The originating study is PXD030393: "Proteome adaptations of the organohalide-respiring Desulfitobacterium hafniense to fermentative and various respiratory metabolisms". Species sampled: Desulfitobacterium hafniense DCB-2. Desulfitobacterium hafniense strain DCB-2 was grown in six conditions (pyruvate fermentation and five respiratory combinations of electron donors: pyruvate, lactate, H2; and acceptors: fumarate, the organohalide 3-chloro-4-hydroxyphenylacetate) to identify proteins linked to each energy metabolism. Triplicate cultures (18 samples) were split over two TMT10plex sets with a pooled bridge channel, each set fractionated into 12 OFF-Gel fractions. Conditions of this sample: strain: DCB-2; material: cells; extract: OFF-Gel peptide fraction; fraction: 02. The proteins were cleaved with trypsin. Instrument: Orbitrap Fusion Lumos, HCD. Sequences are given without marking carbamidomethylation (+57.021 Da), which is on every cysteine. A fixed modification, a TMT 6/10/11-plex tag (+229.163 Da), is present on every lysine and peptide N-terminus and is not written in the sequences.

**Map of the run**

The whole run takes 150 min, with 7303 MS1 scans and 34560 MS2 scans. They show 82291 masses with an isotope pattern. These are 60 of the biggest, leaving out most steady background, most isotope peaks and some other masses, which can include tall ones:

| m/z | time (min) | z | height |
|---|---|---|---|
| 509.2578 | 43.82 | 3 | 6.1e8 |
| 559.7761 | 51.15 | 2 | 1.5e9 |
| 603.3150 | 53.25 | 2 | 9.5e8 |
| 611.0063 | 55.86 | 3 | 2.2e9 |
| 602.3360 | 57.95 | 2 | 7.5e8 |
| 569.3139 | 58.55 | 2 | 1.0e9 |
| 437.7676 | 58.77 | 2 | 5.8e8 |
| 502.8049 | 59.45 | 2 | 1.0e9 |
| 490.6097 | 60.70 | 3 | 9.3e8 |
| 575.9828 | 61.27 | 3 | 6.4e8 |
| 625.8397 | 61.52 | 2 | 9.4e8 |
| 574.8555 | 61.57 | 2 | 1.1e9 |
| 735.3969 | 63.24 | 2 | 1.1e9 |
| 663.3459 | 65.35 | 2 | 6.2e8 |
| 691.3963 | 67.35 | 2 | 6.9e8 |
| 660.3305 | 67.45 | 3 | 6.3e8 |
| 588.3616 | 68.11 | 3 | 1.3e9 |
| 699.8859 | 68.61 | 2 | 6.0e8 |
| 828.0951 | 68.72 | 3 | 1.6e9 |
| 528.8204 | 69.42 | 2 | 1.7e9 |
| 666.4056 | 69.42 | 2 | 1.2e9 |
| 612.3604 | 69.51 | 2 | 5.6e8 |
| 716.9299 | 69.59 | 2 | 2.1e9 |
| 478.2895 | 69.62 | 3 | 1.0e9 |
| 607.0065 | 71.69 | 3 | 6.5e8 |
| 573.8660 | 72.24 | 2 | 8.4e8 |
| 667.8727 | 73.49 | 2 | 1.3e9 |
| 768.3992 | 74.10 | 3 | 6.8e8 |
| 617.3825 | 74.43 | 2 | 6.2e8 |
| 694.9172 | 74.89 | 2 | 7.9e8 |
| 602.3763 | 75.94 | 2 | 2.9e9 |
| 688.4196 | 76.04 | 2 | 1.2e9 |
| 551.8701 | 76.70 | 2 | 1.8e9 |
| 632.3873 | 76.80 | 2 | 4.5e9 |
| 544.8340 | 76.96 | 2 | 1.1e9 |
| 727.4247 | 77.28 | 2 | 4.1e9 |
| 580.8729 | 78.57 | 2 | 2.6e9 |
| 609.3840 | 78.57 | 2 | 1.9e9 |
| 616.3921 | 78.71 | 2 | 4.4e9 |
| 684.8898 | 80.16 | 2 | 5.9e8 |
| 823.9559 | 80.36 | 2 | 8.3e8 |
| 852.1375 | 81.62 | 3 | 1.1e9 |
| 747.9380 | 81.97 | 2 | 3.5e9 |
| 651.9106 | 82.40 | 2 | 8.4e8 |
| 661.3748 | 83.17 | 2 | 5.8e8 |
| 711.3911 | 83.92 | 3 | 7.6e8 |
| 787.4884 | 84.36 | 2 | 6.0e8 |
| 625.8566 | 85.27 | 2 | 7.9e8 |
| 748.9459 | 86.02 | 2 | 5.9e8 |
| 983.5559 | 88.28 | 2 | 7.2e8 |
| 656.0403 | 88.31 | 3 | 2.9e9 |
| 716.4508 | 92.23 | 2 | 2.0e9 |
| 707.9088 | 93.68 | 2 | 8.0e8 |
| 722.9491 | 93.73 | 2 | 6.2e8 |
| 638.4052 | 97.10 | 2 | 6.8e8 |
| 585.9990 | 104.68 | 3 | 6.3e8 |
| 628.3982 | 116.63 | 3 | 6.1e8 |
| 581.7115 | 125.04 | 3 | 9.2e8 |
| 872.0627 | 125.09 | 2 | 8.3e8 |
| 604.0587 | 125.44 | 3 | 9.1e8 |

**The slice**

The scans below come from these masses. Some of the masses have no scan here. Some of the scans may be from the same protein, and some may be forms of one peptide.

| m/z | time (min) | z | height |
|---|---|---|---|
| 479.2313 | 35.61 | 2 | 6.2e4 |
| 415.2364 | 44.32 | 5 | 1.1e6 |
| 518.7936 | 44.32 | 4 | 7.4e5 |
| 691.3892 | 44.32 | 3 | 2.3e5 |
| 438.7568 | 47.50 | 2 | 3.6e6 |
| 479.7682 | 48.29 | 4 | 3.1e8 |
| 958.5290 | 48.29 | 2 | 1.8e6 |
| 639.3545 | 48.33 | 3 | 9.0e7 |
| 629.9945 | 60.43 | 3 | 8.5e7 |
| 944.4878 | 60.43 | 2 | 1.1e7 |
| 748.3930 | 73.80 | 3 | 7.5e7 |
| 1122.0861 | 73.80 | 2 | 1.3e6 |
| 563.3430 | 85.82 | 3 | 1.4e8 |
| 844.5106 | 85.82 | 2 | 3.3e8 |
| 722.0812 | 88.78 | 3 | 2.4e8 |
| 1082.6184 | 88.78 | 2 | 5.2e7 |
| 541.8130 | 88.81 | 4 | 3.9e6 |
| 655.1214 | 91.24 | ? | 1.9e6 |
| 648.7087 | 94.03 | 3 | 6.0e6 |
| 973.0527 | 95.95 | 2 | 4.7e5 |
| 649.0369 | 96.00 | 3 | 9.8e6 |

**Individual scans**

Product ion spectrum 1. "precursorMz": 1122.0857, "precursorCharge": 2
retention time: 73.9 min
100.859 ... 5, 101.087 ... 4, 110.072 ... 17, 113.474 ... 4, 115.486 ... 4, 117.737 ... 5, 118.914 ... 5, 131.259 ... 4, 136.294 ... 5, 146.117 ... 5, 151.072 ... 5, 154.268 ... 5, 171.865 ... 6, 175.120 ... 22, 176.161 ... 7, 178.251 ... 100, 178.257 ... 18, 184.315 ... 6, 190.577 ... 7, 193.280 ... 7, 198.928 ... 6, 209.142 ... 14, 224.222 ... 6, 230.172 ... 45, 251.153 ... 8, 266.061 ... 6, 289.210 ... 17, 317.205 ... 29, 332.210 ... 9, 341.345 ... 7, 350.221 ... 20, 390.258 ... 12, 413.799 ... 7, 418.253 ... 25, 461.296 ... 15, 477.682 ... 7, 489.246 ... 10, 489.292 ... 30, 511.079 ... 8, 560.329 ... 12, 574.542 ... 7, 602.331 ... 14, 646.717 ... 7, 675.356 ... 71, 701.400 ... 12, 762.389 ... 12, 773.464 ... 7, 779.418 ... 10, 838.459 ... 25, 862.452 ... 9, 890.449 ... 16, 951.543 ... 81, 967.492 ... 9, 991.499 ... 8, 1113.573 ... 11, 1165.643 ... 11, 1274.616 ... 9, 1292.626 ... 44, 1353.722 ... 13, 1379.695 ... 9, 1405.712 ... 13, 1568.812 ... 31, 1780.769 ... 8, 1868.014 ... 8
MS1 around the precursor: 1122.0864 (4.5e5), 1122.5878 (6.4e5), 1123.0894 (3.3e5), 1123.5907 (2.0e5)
Match: STAADSQTSVDIHVLQGER - 99%
Labelled peaks: 951.543 -> y8, 675.356 -> b5, 230.172 -> intact tag, 1292.626 -> b11, 1568.812 -> y14, 489.292 -> b3, 317.205 -> b1, 838.459 -> y7, 418.253 -> b2, 175.120 -> y1, 350.221 -> int(IHV), 110.072 -> immonium H, 289.210 -> a1, 890.449 -> b7, 461.296 -> a3, 602.331 -> y5, 1405.712 -> b12, 1353.722 -> y12, 701.400 -> y6, 560.329 -> b4, 762.389 -> b6, 390.258 -> a2, 1165.643 -> y10, 1113.573 -> p-NH3 2+, 489.246 -> y4, 1274.616 -> b11-H2O, 862.452 -> a7, 251.153 -> int(IH), 991.499 -> b8

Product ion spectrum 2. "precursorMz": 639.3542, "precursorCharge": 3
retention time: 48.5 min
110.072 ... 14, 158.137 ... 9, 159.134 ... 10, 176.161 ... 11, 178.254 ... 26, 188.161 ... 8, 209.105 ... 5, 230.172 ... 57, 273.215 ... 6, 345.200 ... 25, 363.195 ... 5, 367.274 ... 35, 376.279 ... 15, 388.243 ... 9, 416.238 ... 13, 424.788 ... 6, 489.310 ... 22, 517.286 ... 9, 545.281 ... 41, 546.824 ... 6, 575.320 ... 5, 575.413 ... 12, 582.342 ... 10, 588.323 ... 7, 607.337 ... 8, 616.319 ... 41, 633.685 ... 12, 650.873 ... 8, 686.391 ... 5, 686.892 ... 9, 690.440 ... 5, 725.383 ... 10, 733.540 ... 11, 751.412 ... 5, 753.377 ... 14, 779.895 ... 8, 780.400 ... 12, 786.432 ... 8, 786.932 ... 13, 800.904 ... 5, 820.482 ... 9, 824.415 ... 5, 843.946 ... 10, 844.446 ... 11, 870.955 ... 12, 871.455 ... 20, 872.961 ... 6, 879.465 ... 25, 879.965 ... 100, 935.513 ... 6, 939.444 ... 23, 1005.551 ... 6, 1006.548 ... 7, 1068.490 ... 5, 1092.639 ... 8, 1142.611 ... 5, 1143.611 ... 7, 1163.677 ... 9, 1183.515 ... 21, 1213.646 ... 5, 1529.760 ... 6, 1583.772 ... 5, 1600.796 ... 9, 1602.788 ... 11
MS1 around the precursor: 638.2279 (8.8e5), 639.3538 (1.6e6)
Match: DAEAHADEDKK - 99%
Labelled peaks: 230.172 -> intact tag, 545.281 -> b3, 616.319 -> b4, 367.274 -> y2 2+, 345.200 -> b1, 939.444 -> b7, 489.310 -> y4 2+, 1183.515 -> b9, 376.279 -> y1, 110.072 -> immonium H, 753.377 -> b5, 416.238 -> b2, 786.932 -> y10 2+ iso1, 633.685 -> p-NH3 3+, 733.540 -> y2, 725.383 -> a5, 582.342 -> y6 2+, 1163.677 -> y6, 517.286 -> a3, 388.243 -> a2, 650.873 -> y7 2+, 786.432 -> y10 2+, 1092.639 -> y5, 588.323 -> a4, 424.788 -> y3 2+, 546.824 -> y5 2+, 824.415 -> b6, 686.391 -> y8 2+, 1068.490 -> b8, 209.105 -> int(AH)

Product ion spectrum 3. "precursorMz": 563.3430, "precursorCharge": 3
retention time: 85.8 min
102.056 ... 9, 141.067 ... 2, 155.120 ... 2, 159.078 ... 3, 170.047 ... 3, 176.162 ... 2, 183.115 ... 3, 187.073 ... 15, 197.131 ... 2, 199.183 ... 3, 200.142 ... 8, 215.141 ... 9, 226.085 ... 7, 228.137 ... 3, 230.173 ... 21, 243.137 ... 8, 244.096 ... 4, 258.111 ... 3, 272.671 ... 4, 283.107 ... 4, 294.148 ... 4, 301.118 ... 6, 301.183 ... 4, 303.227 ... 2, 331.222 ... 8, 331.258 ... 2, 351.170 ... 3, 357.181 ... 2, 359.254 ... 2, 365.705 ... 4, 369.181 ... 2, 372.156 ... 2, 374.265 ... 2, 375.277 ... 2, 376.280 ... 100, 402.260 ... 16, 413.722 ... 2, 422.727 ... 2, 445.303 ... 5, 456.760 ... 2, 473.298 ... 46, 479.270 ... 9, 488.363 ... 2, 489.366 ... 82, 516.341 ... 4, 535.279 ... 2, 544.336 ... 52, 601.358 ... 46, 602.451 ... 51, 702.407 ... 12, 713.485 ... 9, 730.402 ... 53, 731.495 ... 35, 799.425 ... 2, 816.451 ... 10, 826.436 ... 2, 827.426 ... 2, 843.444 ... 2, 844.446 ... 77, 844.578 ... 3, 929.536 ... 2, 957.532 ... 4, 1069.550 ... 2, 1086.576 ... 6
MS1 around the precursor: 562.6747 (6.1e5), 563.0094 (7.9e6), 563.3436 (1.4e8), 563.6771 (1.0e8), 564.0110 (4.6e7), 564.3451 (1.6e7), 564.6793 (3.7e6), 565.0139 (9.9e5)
Match: TAAAGENIELIK - 99%
Labelled peaks: 376.280 -> y1, 489.366 -> y2, 844.446 -> b7, 730.402 -> b6, 544.336 -> b4, 602.451 -> y3, 601.358 -> b5, 473.298 -> b3, 731.495 -> y4, 230.173 -> intact tag, 402.260 -> b2, 187.073 -> int(GE), 702.407 -> a6, 816.451 -> a7, 713.485 -> y4-H2O, 215.141 -> int(IE-CO), 102.056 -> immonium E, 331.222 -> b1, 243.137 -> int(IE), 200.142 -> int(NI-CO), 226.085 -> int(EN-H2O), 301.118 -> int(GEN), 1086.576 -> b9, 445.303 -> a3, 283.107 -> int(GEN-H2O), 516.341 -> a4, 957.532 -> b8, 244.096 -> int(EN), 159.078 -> int(GE-CO), 228.137 -> int(NI), 258.111 -> int(AGE), 844.578 -> y5, 374.265 -> a2, 826.436 -> b7-H2O, 827.426 -> b7-NH3, 1069.550 -> b9-NH3, 359.254 -> y1-NH3, 372.156 -> int(AGEN), 357.181 -> int(ENI), 303.227 -> a1, 929.536 -> a8

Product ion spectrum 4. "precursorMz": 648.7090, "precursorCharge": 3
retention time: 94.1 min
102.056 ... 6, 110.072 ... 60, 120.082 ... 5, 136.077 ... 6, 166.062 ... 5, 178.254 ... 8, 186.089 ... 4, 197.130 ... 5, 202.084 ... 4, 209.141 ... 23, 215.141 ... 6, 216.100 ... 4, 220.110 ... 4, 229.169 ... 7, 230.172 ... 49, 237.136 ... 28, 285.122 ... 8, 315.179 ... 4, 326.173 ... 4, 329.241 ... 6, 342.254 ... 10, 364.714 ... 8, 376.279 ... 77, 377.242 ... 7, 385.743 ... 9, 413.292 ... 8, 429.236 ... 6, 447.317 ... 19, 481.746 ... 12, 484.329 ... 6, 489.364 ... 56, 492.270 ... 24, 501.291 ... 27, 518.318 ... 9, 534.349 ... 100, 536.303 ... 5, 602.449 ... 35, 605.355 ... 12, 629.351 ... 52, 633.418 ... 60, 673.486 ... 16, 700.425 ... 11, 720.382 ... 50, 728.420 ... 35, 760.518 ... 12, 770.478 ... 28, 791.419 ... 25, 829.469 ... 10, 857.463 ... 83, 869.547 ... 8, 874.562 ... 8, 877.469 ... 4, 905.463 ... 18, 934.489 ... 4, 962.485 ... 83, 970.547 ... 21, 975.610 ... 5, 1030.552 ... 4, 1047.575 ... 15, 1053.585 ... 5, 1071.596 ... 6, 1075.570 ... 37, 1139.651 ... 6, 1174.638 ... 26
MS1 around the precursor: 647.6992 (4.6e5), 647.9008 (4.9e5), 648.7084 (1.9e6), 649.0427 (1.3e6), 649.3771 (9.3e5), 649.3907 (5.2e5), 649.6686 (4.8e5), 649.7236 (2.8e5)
Match: FDIDANGIVHVSAK - 99%
Labelled peaks: 534.349 -> y3, 962.485 -> b7, 376.279 -> y1, 110.072 -> immonium H, 633.418 -> y4, 720.382 -> b4, 230.172 -> intact tag, 1075.570 -> b8, 770.478 -> y5, 237.136 -> int(VH), 1174.638 -> b9, 791.419 -> b5, 492.270 -> b2, 209.141 -> int(VH-CO), 447.317 -> y2, 905.463 -> b6, 1047.575 -> a8, 605.355 -> b3, 385.743 -> y5 2+, 869.547 -> y6, 377.242 -> b1, 120.082 -> immonium F, 877.469 -> a6, 186.089 -> int(AN), 934.489 -> a7

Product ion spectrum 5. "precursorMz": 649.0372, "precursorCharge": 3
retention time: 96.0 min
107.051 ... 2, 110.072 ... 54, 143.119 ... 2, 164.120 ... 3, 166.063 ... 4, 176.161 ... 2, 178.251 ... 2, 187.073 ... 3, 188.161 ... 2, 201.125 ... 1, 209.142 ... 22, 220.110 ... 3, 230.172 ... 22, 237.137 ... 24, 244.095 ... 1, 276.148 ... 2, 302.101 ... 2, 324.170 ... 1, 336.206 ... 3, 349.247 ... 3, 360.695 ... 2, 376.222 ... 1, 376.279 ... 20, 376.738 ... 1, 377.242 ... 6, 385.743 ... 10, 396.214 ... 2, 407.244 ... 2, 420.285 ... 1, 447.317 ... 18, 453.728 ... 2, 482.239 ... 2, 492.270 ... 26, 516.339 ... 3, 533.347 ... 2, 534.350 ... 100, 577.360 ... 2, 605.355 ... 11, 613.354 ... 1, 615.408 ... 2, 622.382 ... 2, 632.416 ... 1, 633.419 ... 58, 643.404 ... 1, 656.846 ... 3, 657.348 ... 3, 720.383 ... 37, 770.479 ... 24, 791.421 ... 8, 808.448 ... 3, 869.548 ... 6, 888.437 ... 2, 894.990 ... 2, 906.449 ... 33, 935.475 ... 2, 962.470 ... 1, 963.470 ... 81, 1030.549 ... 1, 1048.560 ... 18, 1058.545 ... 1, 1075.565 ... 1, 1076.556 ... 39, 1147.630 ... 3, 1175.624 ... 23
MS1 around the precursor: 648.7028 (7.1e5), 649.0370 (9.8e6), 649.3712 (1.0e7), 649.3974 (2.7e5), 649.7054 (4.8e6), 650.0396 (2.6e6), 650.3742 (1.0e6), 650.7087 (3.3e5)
Relative to scan 4, the neutral mass is about 0.98 Da heavier. Recurring here: scan 4's b5, y1, y2, y3, y4, y5, y5 2+ and y6. Shifted by that mass: scan 4's b6 to 906.449, b7 to 963.470, b8 to 1076.556, b9 to 1175.624.
Match: FDIDAN[+0.9840]GIVHVSAK - 99%
Labelled peaks: 534.350 -> y3, 963.470 -> b7, 633.419 -> y4, 110.072 -> immonium H, 1076.556 -> b8, 720.383 -> b4, 906.449 -> b6, 492.270 -> b2, 770.479 -> y5, 237.137 -> int(VH), 1175.624 -> b9, 230.172 -> intact tag, 209.142 -> int(VH-CO), 376.279 -> y1, 447.317 -> y2, 1048.560 -> a8, 605.355 -> b3, 385.743 -> y5 2+, 791.421 -> b5, 869.548 -> y6, 377.242 -> b1, 187.073 -> int(DA), 657.348 -> b10 2+ iso1, 336.206 -> int(VHV), 656.846 -> b10 2+, 349.247 -> a1, 516.339 -> y3-H2O, 1147.630 -> a9, 302.101 -> int(DAN[+0.9840]), 615.408 -> y4-H2O, 407.244 -> int(GIVH), 888.437 -> b6-H2O, 577.360 -> a3, 935.475 -> a7, 244.095 -> int(AN[+0.9840]G), 324.170 -> int(HVS), 1058.545 -> b8-H2O, 376.738 -> y5-H2O 2+

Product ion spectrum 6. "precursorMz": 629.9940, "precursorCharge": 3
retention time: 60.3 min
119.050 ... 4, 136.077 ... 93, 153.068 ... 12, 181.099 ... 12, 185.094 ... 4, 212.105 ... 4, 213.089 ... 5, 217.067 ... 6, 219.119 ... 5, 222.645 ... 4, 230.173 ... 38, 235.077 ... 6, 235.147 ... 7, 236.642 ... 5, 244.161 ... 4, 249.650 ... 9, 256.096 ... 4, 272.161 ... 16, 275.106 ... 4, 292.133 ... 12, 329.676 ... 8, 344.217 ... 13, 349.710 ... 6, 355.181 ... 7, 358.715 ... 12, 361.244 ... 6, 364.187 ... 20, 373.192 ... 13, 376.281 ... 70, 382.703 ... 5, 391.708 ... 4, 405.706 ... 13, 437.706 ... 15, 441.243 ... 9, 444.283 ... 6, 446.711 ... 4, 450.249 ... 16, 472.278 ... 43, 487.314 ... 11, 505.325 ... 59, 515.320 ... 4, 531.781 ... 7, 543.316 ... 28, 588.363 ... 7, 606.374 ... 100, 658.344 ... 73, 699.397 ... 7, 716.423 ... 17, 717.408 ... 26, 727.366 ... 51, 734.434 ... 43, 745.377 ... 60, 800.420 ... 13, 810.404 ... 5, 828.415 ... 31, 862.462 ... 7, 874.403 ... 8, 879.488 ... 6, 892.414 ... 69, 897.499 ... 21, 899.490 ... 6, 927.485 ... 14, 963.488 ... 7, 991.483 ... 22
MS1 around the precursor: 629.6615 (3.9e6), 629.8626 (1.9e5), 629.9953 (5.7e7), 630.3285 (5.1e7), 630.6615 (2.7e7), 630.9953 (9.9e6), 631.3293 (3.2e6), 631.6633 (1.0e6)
Match: NQADSM[+15.9949]VYQTEK - 99%
Labelled peaks: 606.374 -> y3, 136.077 -> immonium Y, 658.344 -> b4, 376.281 -> y1, 892.414 -> b6, 745.377 -> b5, 505.325 -> y2, 727.366 -> b5-H2O, 472.278 -> b2, 734.434 -> y4, 230.173 -> intact tag, 828.415 -> b6-CH4SO, 543.316 -> b3, 717.408 -> y4-NH3, 991.483 -> b7, 897.499 -> y5, 716.423 -> y4-H2O, 927.485 -> b7-CH4SO, 344.217 -> b1, 358.715 -> y4-H2O 2+, 292.133 -> int(YQ), 487.314 -> y2-H2O, 874.403 -> b6-H2O, 963.488 -> a7, 588.363 -> y3-H2O, 235.077 -> int(SM[+15.9949]), 879.488 -> y5-H2O, 217.067 -> int(SM[+15.9949]-H2O), 444.283 -> a2, 515.320 -> a3, 244.161 -> y2-H2O 2+

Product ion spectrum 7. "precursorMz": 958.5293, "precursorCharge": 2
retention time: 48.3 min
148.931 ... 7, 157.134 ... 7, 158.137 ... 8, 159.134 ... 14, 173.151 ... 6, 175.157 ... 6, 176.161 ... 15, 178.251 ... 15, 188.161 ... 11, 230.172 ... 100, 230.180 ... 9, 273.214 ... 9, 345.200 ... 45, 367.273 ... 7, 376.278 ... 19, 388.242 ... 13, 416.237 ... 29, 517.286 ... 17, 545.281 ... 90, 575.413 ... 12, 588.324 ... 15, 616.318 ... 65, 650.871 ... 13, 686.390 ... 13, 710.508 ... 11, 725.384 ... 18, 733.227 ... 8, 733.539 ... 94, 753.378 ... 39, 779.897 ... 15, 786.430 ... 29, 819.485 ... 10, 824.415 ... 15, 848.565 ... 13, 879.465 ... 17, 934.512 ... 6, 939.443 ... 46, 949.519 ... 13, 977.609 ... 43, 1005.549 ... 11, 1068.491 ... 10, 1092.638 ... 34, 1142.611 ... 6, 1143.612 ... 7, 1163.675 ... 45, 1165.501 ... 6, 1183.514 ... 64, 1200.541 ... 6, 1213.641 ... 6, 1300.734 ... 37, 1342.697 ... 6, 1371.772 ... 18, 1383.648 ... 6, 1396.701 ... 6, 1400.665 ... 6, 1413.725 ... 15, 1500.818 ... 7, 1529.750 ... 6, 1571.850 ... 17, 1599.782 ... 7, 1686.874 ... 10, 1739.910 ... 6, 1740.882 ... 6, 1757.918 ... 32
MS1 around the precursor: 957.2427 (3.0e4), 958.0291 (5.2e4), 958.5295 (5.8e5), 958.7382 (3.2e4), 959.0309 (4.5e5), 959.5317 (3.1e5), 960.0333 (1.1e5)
Same neutral mass as scan 2, at another charge and at about the same time. Shared peaks include scan 2's b9, y1, y2, y5, y6, y7 2+, y8 2+ and y10 2+.
Match: DAEAHADEDKK - 99%
Labelled peaks: 230.172 -> intact tag, 733.539 -> y2, 545.281 -> b3, 616.318 -> b4, 1183.514 -> b9, 939.443 -> b7, 345.200 -> b1, 1163.675 -> y6, 977.609 -> y4, 753.378 -> b5, 1300.734 -> y7, 1092.638 -> y5, 786.430 -> y10 2+, 416.237 -> b2, 376.278 -> y1, 725.384 -> a5, 1371.772 -> y8, 517.286 -> a3, 1571.850 -> y10, 588.324 -> a4, 824.415 -> b6, 686.390 -> y8 2+, 949.519 -> p-H2O 2+, 650.871 -> y7 2+, 388.242 -> a2, 848.565 -> y3, 1068.491 -> b8, 1500.818 -> y9, 1165.501 -> b9-H2O

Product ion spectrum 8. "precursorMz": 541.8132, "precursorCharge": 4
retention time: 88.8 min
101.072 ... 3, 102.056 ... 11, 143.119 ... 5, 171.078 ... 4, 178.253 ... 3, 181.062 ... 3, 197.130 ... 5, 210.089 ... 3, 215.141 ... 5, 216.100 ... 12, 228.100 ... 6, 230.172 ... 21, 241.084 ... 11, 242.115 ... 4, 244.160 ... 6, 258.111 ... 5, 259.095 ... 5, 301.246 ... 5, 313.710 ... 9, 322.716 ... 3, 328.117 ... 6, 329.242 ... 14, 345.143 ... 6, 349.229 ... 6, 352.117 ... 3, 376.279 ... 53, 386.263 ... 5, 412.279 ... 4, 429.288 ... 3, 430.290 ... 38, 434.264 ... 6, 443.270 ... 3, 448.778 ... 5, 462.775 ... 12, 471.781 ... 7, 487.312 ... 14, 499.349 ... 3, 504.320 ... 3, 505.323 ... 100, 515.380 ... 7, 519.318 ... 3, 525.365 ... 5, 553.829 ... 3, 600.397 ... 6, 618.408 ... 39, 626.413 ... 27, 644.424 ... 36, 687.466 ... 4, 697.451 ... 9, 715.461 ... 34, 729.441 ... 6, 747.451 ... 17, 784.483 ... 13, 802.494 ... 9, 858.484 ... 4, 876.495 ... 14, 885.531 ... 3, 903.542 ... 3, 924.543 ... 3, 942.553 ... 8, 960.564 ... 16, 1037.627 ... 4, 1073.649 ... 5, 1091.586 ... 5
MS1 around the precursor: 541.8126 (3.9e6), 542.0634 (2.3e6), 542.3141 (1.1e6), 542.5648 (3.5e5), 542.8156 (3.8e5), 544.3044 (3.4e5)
Match: VTITASTGLSQEEIEK - 99%
Labelled peaks: 505.323 -> y2, 376.279 -> y1, 618.408 -> y3, 430.290 -> b2, 644.424 -> b4, 715.461 -> b5, 626.413 -> b4-H2O, 230.172 -> intact tag, 747.451 -> y4, 960.564 -> b8, 329.242 -> b1, 487.312 -> y2-H2O, 876.495 -> y5, 784.483 -> b6-H2O, 216.100 -> int(SQ), 102.056 -> immonium E, 241.084 -> int(EE-H2O), 697.451 -> b5-H2O, 802.494 -> b6, 942.553 -> b8-H2O, 515.380 -> a3, 244.160 -> y2-H2O 2+, 729.441 -> y4-H2O, 600.397 -> y3-H2O, 345.143 -> int(SQE), 1073.649 -> b9, 197.130 -> int(TI-H2O), 259.095 -> int(EE), 258.111 -> int(QE), 215.141 -> int(TI), 525.365 -> b3-H2O, 1091.586 -> y7, 301.246 -> a1, 412.279 -> b2-H2O, 687.466 -> a5, 858.484 -> y5-H2O, 885.531 -> b7-H2O, 903.542 -> b7, 101.072 -> immonium Q

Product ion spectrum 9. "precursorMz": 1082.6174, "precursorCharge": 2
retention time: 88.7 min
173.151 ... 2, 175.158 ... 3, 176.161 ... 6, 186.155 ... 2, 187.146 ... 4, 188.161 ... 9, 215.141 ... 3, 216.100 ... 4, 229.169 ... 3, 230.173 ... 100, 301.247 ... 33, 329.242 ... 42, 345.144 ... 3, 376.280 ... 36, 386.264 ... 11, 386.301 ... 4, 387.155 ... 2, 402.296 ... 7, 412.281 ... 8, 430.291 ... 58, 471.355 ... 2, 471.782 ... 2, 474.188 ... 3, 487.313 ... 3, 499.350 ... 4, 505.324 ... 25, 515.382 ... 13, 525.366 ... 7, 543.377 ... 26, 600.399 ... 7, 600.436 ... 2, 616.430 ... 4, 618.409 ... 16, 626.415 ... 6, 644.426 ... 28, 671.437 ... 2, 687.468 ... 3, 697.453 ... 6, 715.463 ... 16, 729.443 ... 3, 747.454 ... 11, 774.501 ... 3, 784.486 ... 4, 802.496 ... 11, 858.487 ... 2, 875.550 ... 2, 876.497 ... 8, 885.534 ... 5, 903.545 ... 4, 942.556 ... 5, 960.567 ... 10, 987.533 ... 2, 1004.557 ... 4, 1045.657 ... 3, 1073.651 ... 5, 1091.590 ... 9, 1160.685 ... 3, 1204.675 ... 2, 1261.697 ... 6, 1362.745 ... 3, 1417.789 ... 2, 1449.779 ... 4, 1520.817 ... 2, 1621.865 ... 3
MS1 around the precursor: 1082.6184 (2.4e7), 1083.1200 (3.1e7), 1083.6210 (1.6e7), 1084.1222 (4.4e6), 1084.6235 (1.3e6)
The same neutral mass as scan 8, in a different charge state and at about the same time. The peaks in common include that scan's b8, b9, y1, y2, y3, y4, y5 and y7.
Match: VTITASTGLSQEEIEK - 99%
Labelled peaks: 230.173 -> intact tag, 430.291 -> b2, 329.242 -> b1, 376.280 -> y1, 301.247 -> a1, 644.426 -> b4, 543.377 -> b3, 505.324 -> y2, 715.463 -> b5, 618.409 -> y3, 515.382 -> a3, 802.496 -> b6, 747.454 -> y4, 960.567 -> b8, 1091.590 -> y7, 412.281 -> b2-H2O, 876.497 -> y5, 600.399 -> y3-H2O, 402.296 -> a2, 525.366 -> b3-H2O, 626.415 -> b4-H2O, 697.453 -> b5-H2O, 1261.697 -> y9, 1073.651 -> b9, 885.534 -> b7-H2O, 942.556 -> b8-H2O, 903.545 -> b7, 1004.557 -> y6, 1449.779 -> y11, 616.430 -> a4, 216.100 -> int(SQ), 187.146 -> int(TI-CO), 784.486 -> b6-H2O, 345.144 -> int(SQE), 687.468 -> a5, 1362.745 -> y10, 487.313 -> y2-H2O, 474.188 -> int(SQEE), 1160.685 -> b10, 729.443 -> y4-H2O, 774.501 -> a6, 1621.865 -> y13, 1045.657 -> a9, 215.141 -> int(TI), 1520.817 -> y12, 1204.675 -> y8, 987.533 -> y6-NH3, 858.487 -> y5-H2O, 1417.789 -> b12, 387.155 -> int(QEE), 875.550 -> a7

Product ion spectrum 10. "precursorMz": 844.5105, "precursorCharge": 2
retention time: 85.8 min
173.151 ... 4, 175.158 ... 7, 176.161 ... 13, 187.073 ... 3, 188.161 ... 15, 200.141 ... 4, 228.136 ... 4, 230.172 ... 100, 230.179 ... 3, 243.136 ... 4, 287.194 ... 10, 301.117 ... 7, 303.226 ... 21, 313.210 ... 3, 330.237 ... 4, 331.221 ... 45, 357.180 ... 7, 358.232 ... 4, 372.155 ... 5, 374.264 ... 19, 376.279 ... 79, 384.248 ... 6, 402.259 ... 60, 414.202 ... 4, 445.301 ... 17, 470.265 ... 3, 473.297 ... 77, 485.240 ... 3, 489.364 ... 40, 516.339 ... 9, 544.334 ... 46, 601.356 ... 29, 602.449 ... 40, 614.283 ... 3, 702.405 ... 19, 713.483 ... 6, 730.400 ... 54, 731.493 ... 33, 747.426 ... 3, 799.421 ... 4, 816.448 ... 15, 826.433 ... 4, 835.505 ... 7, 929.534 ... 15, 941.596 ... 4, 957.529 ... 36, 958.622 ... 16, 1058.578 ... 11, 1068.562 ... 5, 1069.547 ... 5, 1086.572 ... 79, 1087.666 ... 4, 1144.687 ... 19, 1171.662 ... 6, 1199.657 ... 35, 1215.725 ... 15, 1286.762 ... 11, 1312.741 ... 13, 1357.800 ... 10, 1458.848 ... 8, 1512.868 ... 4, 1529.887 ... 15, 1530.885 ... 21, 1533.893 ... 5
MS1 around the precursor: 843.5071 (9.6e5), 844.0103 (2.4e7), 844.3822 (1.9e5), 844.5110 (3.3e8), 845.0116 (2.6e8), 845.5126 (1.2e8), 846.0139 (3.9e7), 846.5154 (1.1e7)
The same neutral mass as scan 3, at another charge and at about the same time. Recurring here: that scan's b5, b6, b8, b9, y1, y2, y3 and y4.
Match: TAAAGENIELIK - 99%
Labelled peaks: 230.172 -> intact tag, 376.279 -> y1, 1086.572 -> b9, 473.297 -> b3, 402.259 -> b2, 730.400 -> b6, 544.334 -> b4, 331.221 -> b1, 602.449 -> y3, 489.364 -> y2, 957.529 -> b8, 1199.657 -> b10, 731.493 -> y4, 601.356 -> b5, 303.226 -> a1, 374.264 -> a2, 702.405 -> a6, 1144.687 -> y8, 445.301 -> a3, 958.622 -> y6, 929.534 -> a8, 1215.725 -> y9, 1312.741 -> b11, 1286.762 -> y10, 1058.578 -> a9, 1357.800 -> y11, 516.339 -> a4, 835.505 -> p-H2O 2+, 301.117 -> int(GEN), 357.180 -> int(ENI), 1171.662 -> a10, 713.483 -> y4-H2O, 384.248 -> b2-H2O, 1069.547 -> b9-NH3, 1068.562 -> b9-H2O, 372.155 -> int(AGEN), 228.136 -> int(NI), 243.136 -> int(IE), 826.433 -> b7-H2O, 1087.666 -> y7, 941.596 -> y6-NH3, 414.202 -> int(GENI), 200.141 -> int(NI-CO), 187.073 -> int(GE), 470.265 -> int(NIEL)

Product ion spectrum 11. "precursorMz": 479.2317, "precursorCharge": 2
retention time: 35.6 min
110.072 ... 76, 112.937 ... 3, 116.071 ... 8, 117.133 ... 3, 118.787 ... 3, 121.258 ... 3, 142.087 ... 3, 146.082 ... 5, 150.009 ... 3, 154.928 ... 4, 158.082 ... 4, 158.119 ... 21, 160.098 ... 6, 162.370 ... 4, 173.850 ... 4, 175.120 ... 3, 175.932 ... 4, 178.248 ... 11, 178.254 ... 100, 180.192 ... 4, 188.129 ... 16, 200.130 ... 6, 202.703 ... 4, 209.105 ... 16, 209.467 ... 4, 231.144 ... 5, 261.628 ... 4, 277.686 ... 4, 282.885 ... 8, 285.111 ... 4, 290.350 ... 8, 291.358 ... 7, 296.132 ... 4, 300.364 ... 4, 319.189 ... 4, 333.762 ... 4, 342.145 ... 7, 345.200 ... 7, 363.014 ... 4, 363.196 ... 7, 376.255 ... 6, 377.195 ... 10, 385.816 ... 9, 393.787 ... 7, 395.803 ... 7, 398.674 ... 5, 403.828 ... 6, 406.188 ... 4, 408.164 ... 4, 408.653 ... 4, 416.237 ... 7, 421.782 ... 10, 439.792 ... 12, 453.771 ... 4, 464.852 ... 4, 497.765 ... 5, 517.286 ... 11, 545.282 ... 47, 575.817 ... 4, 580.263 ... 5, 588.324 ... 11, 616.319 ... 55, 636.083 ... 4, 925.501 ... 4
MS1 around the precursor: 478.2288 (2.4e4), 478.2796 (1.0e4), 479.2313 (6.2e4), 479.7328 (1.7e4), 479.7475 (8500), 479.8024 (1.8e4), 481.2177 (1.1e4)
Compared with scan 2, this peptide measures about 958.59 Da lighter. The peaks in common include scan 2's b1, b2, b3 and b4.
Match: DAEAHAD - 85%
Labelled peaks: 110.072 -> immonium H, 616.319 -> b4, 545.282 -> b3, 517.286 -> a3, 588.324 -> a4, 377.195 -> b5 2+, 345.200 -> b1, 342.145 -> y3, 416.237 -> b2

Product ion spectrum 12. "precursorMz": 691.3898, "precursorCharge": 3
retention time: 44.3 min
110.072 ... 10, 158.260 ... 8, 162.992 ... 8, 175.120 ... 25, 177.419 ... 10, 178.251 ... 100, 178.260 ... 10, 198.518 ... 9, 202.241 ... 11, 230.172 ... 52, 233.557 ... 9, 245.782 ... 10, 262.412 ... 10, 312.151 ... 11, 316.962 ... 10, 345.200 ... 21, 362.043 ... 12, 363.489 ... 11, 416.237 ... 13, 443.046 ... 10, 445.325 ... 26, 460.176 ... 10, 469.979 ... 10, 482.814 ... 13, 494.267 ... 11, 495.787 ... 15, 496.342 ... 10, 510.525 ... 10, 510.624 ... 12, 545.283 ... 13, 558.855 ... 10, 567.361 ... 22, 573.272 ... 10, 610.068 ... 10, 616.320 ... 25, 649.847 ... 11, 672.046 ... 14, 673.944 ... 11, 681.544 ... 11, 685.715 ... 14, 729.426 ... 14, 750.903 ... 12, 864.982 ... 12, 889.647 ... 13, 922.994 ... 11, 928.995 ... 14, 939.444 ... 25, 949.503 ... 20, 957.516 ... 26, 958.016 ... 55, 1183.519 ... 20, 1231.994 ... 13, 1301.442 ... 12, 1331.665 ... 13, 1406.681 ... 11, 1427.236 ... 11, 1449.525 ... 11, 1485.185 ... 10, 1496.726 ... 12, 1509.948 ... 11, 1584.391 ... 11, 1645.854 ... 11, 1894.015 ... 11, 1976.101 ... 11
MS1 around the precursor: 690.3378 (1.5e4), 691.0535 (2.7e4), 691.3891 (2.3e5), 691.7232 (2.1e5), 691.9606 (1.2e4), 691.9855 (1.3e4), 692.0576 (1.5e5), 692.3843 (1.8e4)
Compared with scan 7, this peptide measures about 156.10 Da heavier. Recurring here: that scan's b1, b2, b3, b4, b7 and b9. Moved by the same mass: scan 7's y2 to 889.647 (y3 here).
Match: DAEAHADEDKKR - 99%
Labelled peaks: 230.172 -> intact tag, 445.325 -> y3 2+, 616.320 -> b4, 175.120 -> y1, 939.444 -> b7, 567.361 -> y5 2+, 345.200 -> b1, 1183.519 -> b9, 685.715 -> p-NH3 3+, 545.283 -> b3, 889.647 -> y3, 416.237 -> b2, 110.072 -> immonium H

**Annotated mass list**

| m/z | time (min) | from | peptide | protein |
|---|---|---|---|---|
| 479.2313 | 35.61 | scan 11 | DAEAHAD | dnaK |
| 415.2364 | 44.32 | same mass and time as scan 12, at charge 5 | DAEAHADEDKKR | dnaK |
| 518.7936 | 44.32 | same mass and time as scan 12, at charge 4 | DAEAHADEDKKR | dnaK |
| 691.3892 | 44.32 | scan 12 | DAEAHADEDKKR | dnaK |
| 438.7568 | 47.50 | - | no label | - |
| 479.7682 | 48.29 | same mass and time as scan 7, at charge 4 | DAEAHADEDKK | dnaK |
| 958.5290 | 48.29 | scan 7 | DAEAHADEDKK | dnaK |
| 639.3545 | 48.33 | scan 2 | DAEAHADEDKK | dnaK |
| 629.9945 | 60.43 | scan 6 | NQADSM[+15.9949]VYQTEK | dnaK |
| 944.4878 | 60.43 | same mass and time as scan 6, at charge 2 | NQADSM[+15.9949]VYQTEK | dnaK |
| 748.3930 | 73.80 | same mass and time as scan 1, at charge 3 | STAADSQTSVDIHVLQGER | dnaK |
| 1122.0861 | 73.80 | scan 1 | STAADSQTSVDIHVLQGER | dnaK |
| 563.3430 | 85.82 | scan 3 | TAAAGENIELIK | dnaK |
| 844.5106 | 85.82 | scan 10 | TAAAGENIELIK | dnaK |
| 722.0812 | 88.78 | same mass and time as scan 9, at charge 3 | VTITASTGLSQEEIEK | dnaK |
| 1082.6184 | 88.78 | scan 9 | VTITASTGLSQEEIEK | dnaK |
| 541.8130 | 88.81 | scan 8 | VTITASTGLSQEEIEK | dnaK |
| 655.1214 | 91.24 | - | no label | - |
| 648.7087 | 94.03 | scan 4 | FDIDANGIVHVSAK | dnaK |
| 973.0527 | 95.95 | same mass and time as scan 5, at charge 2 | FDIDAN[+0.9840]GIVHVSAK | dnaK |
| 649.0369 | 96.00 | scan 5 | FDIDAN[+0.9840]GIVHVSAK | dnaK |

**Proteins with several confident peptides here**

- Scans 1, 2, 3, 4, 5, 6, 7, 8, 9, 10, 11 and 12: 8 peptides of Chaperone protein DnaK (dnaK, B8FUN4). These scans cover residues 398-416, 447-460, 470-485, 489-500, 508-519 and 545-556 of its 614 residues.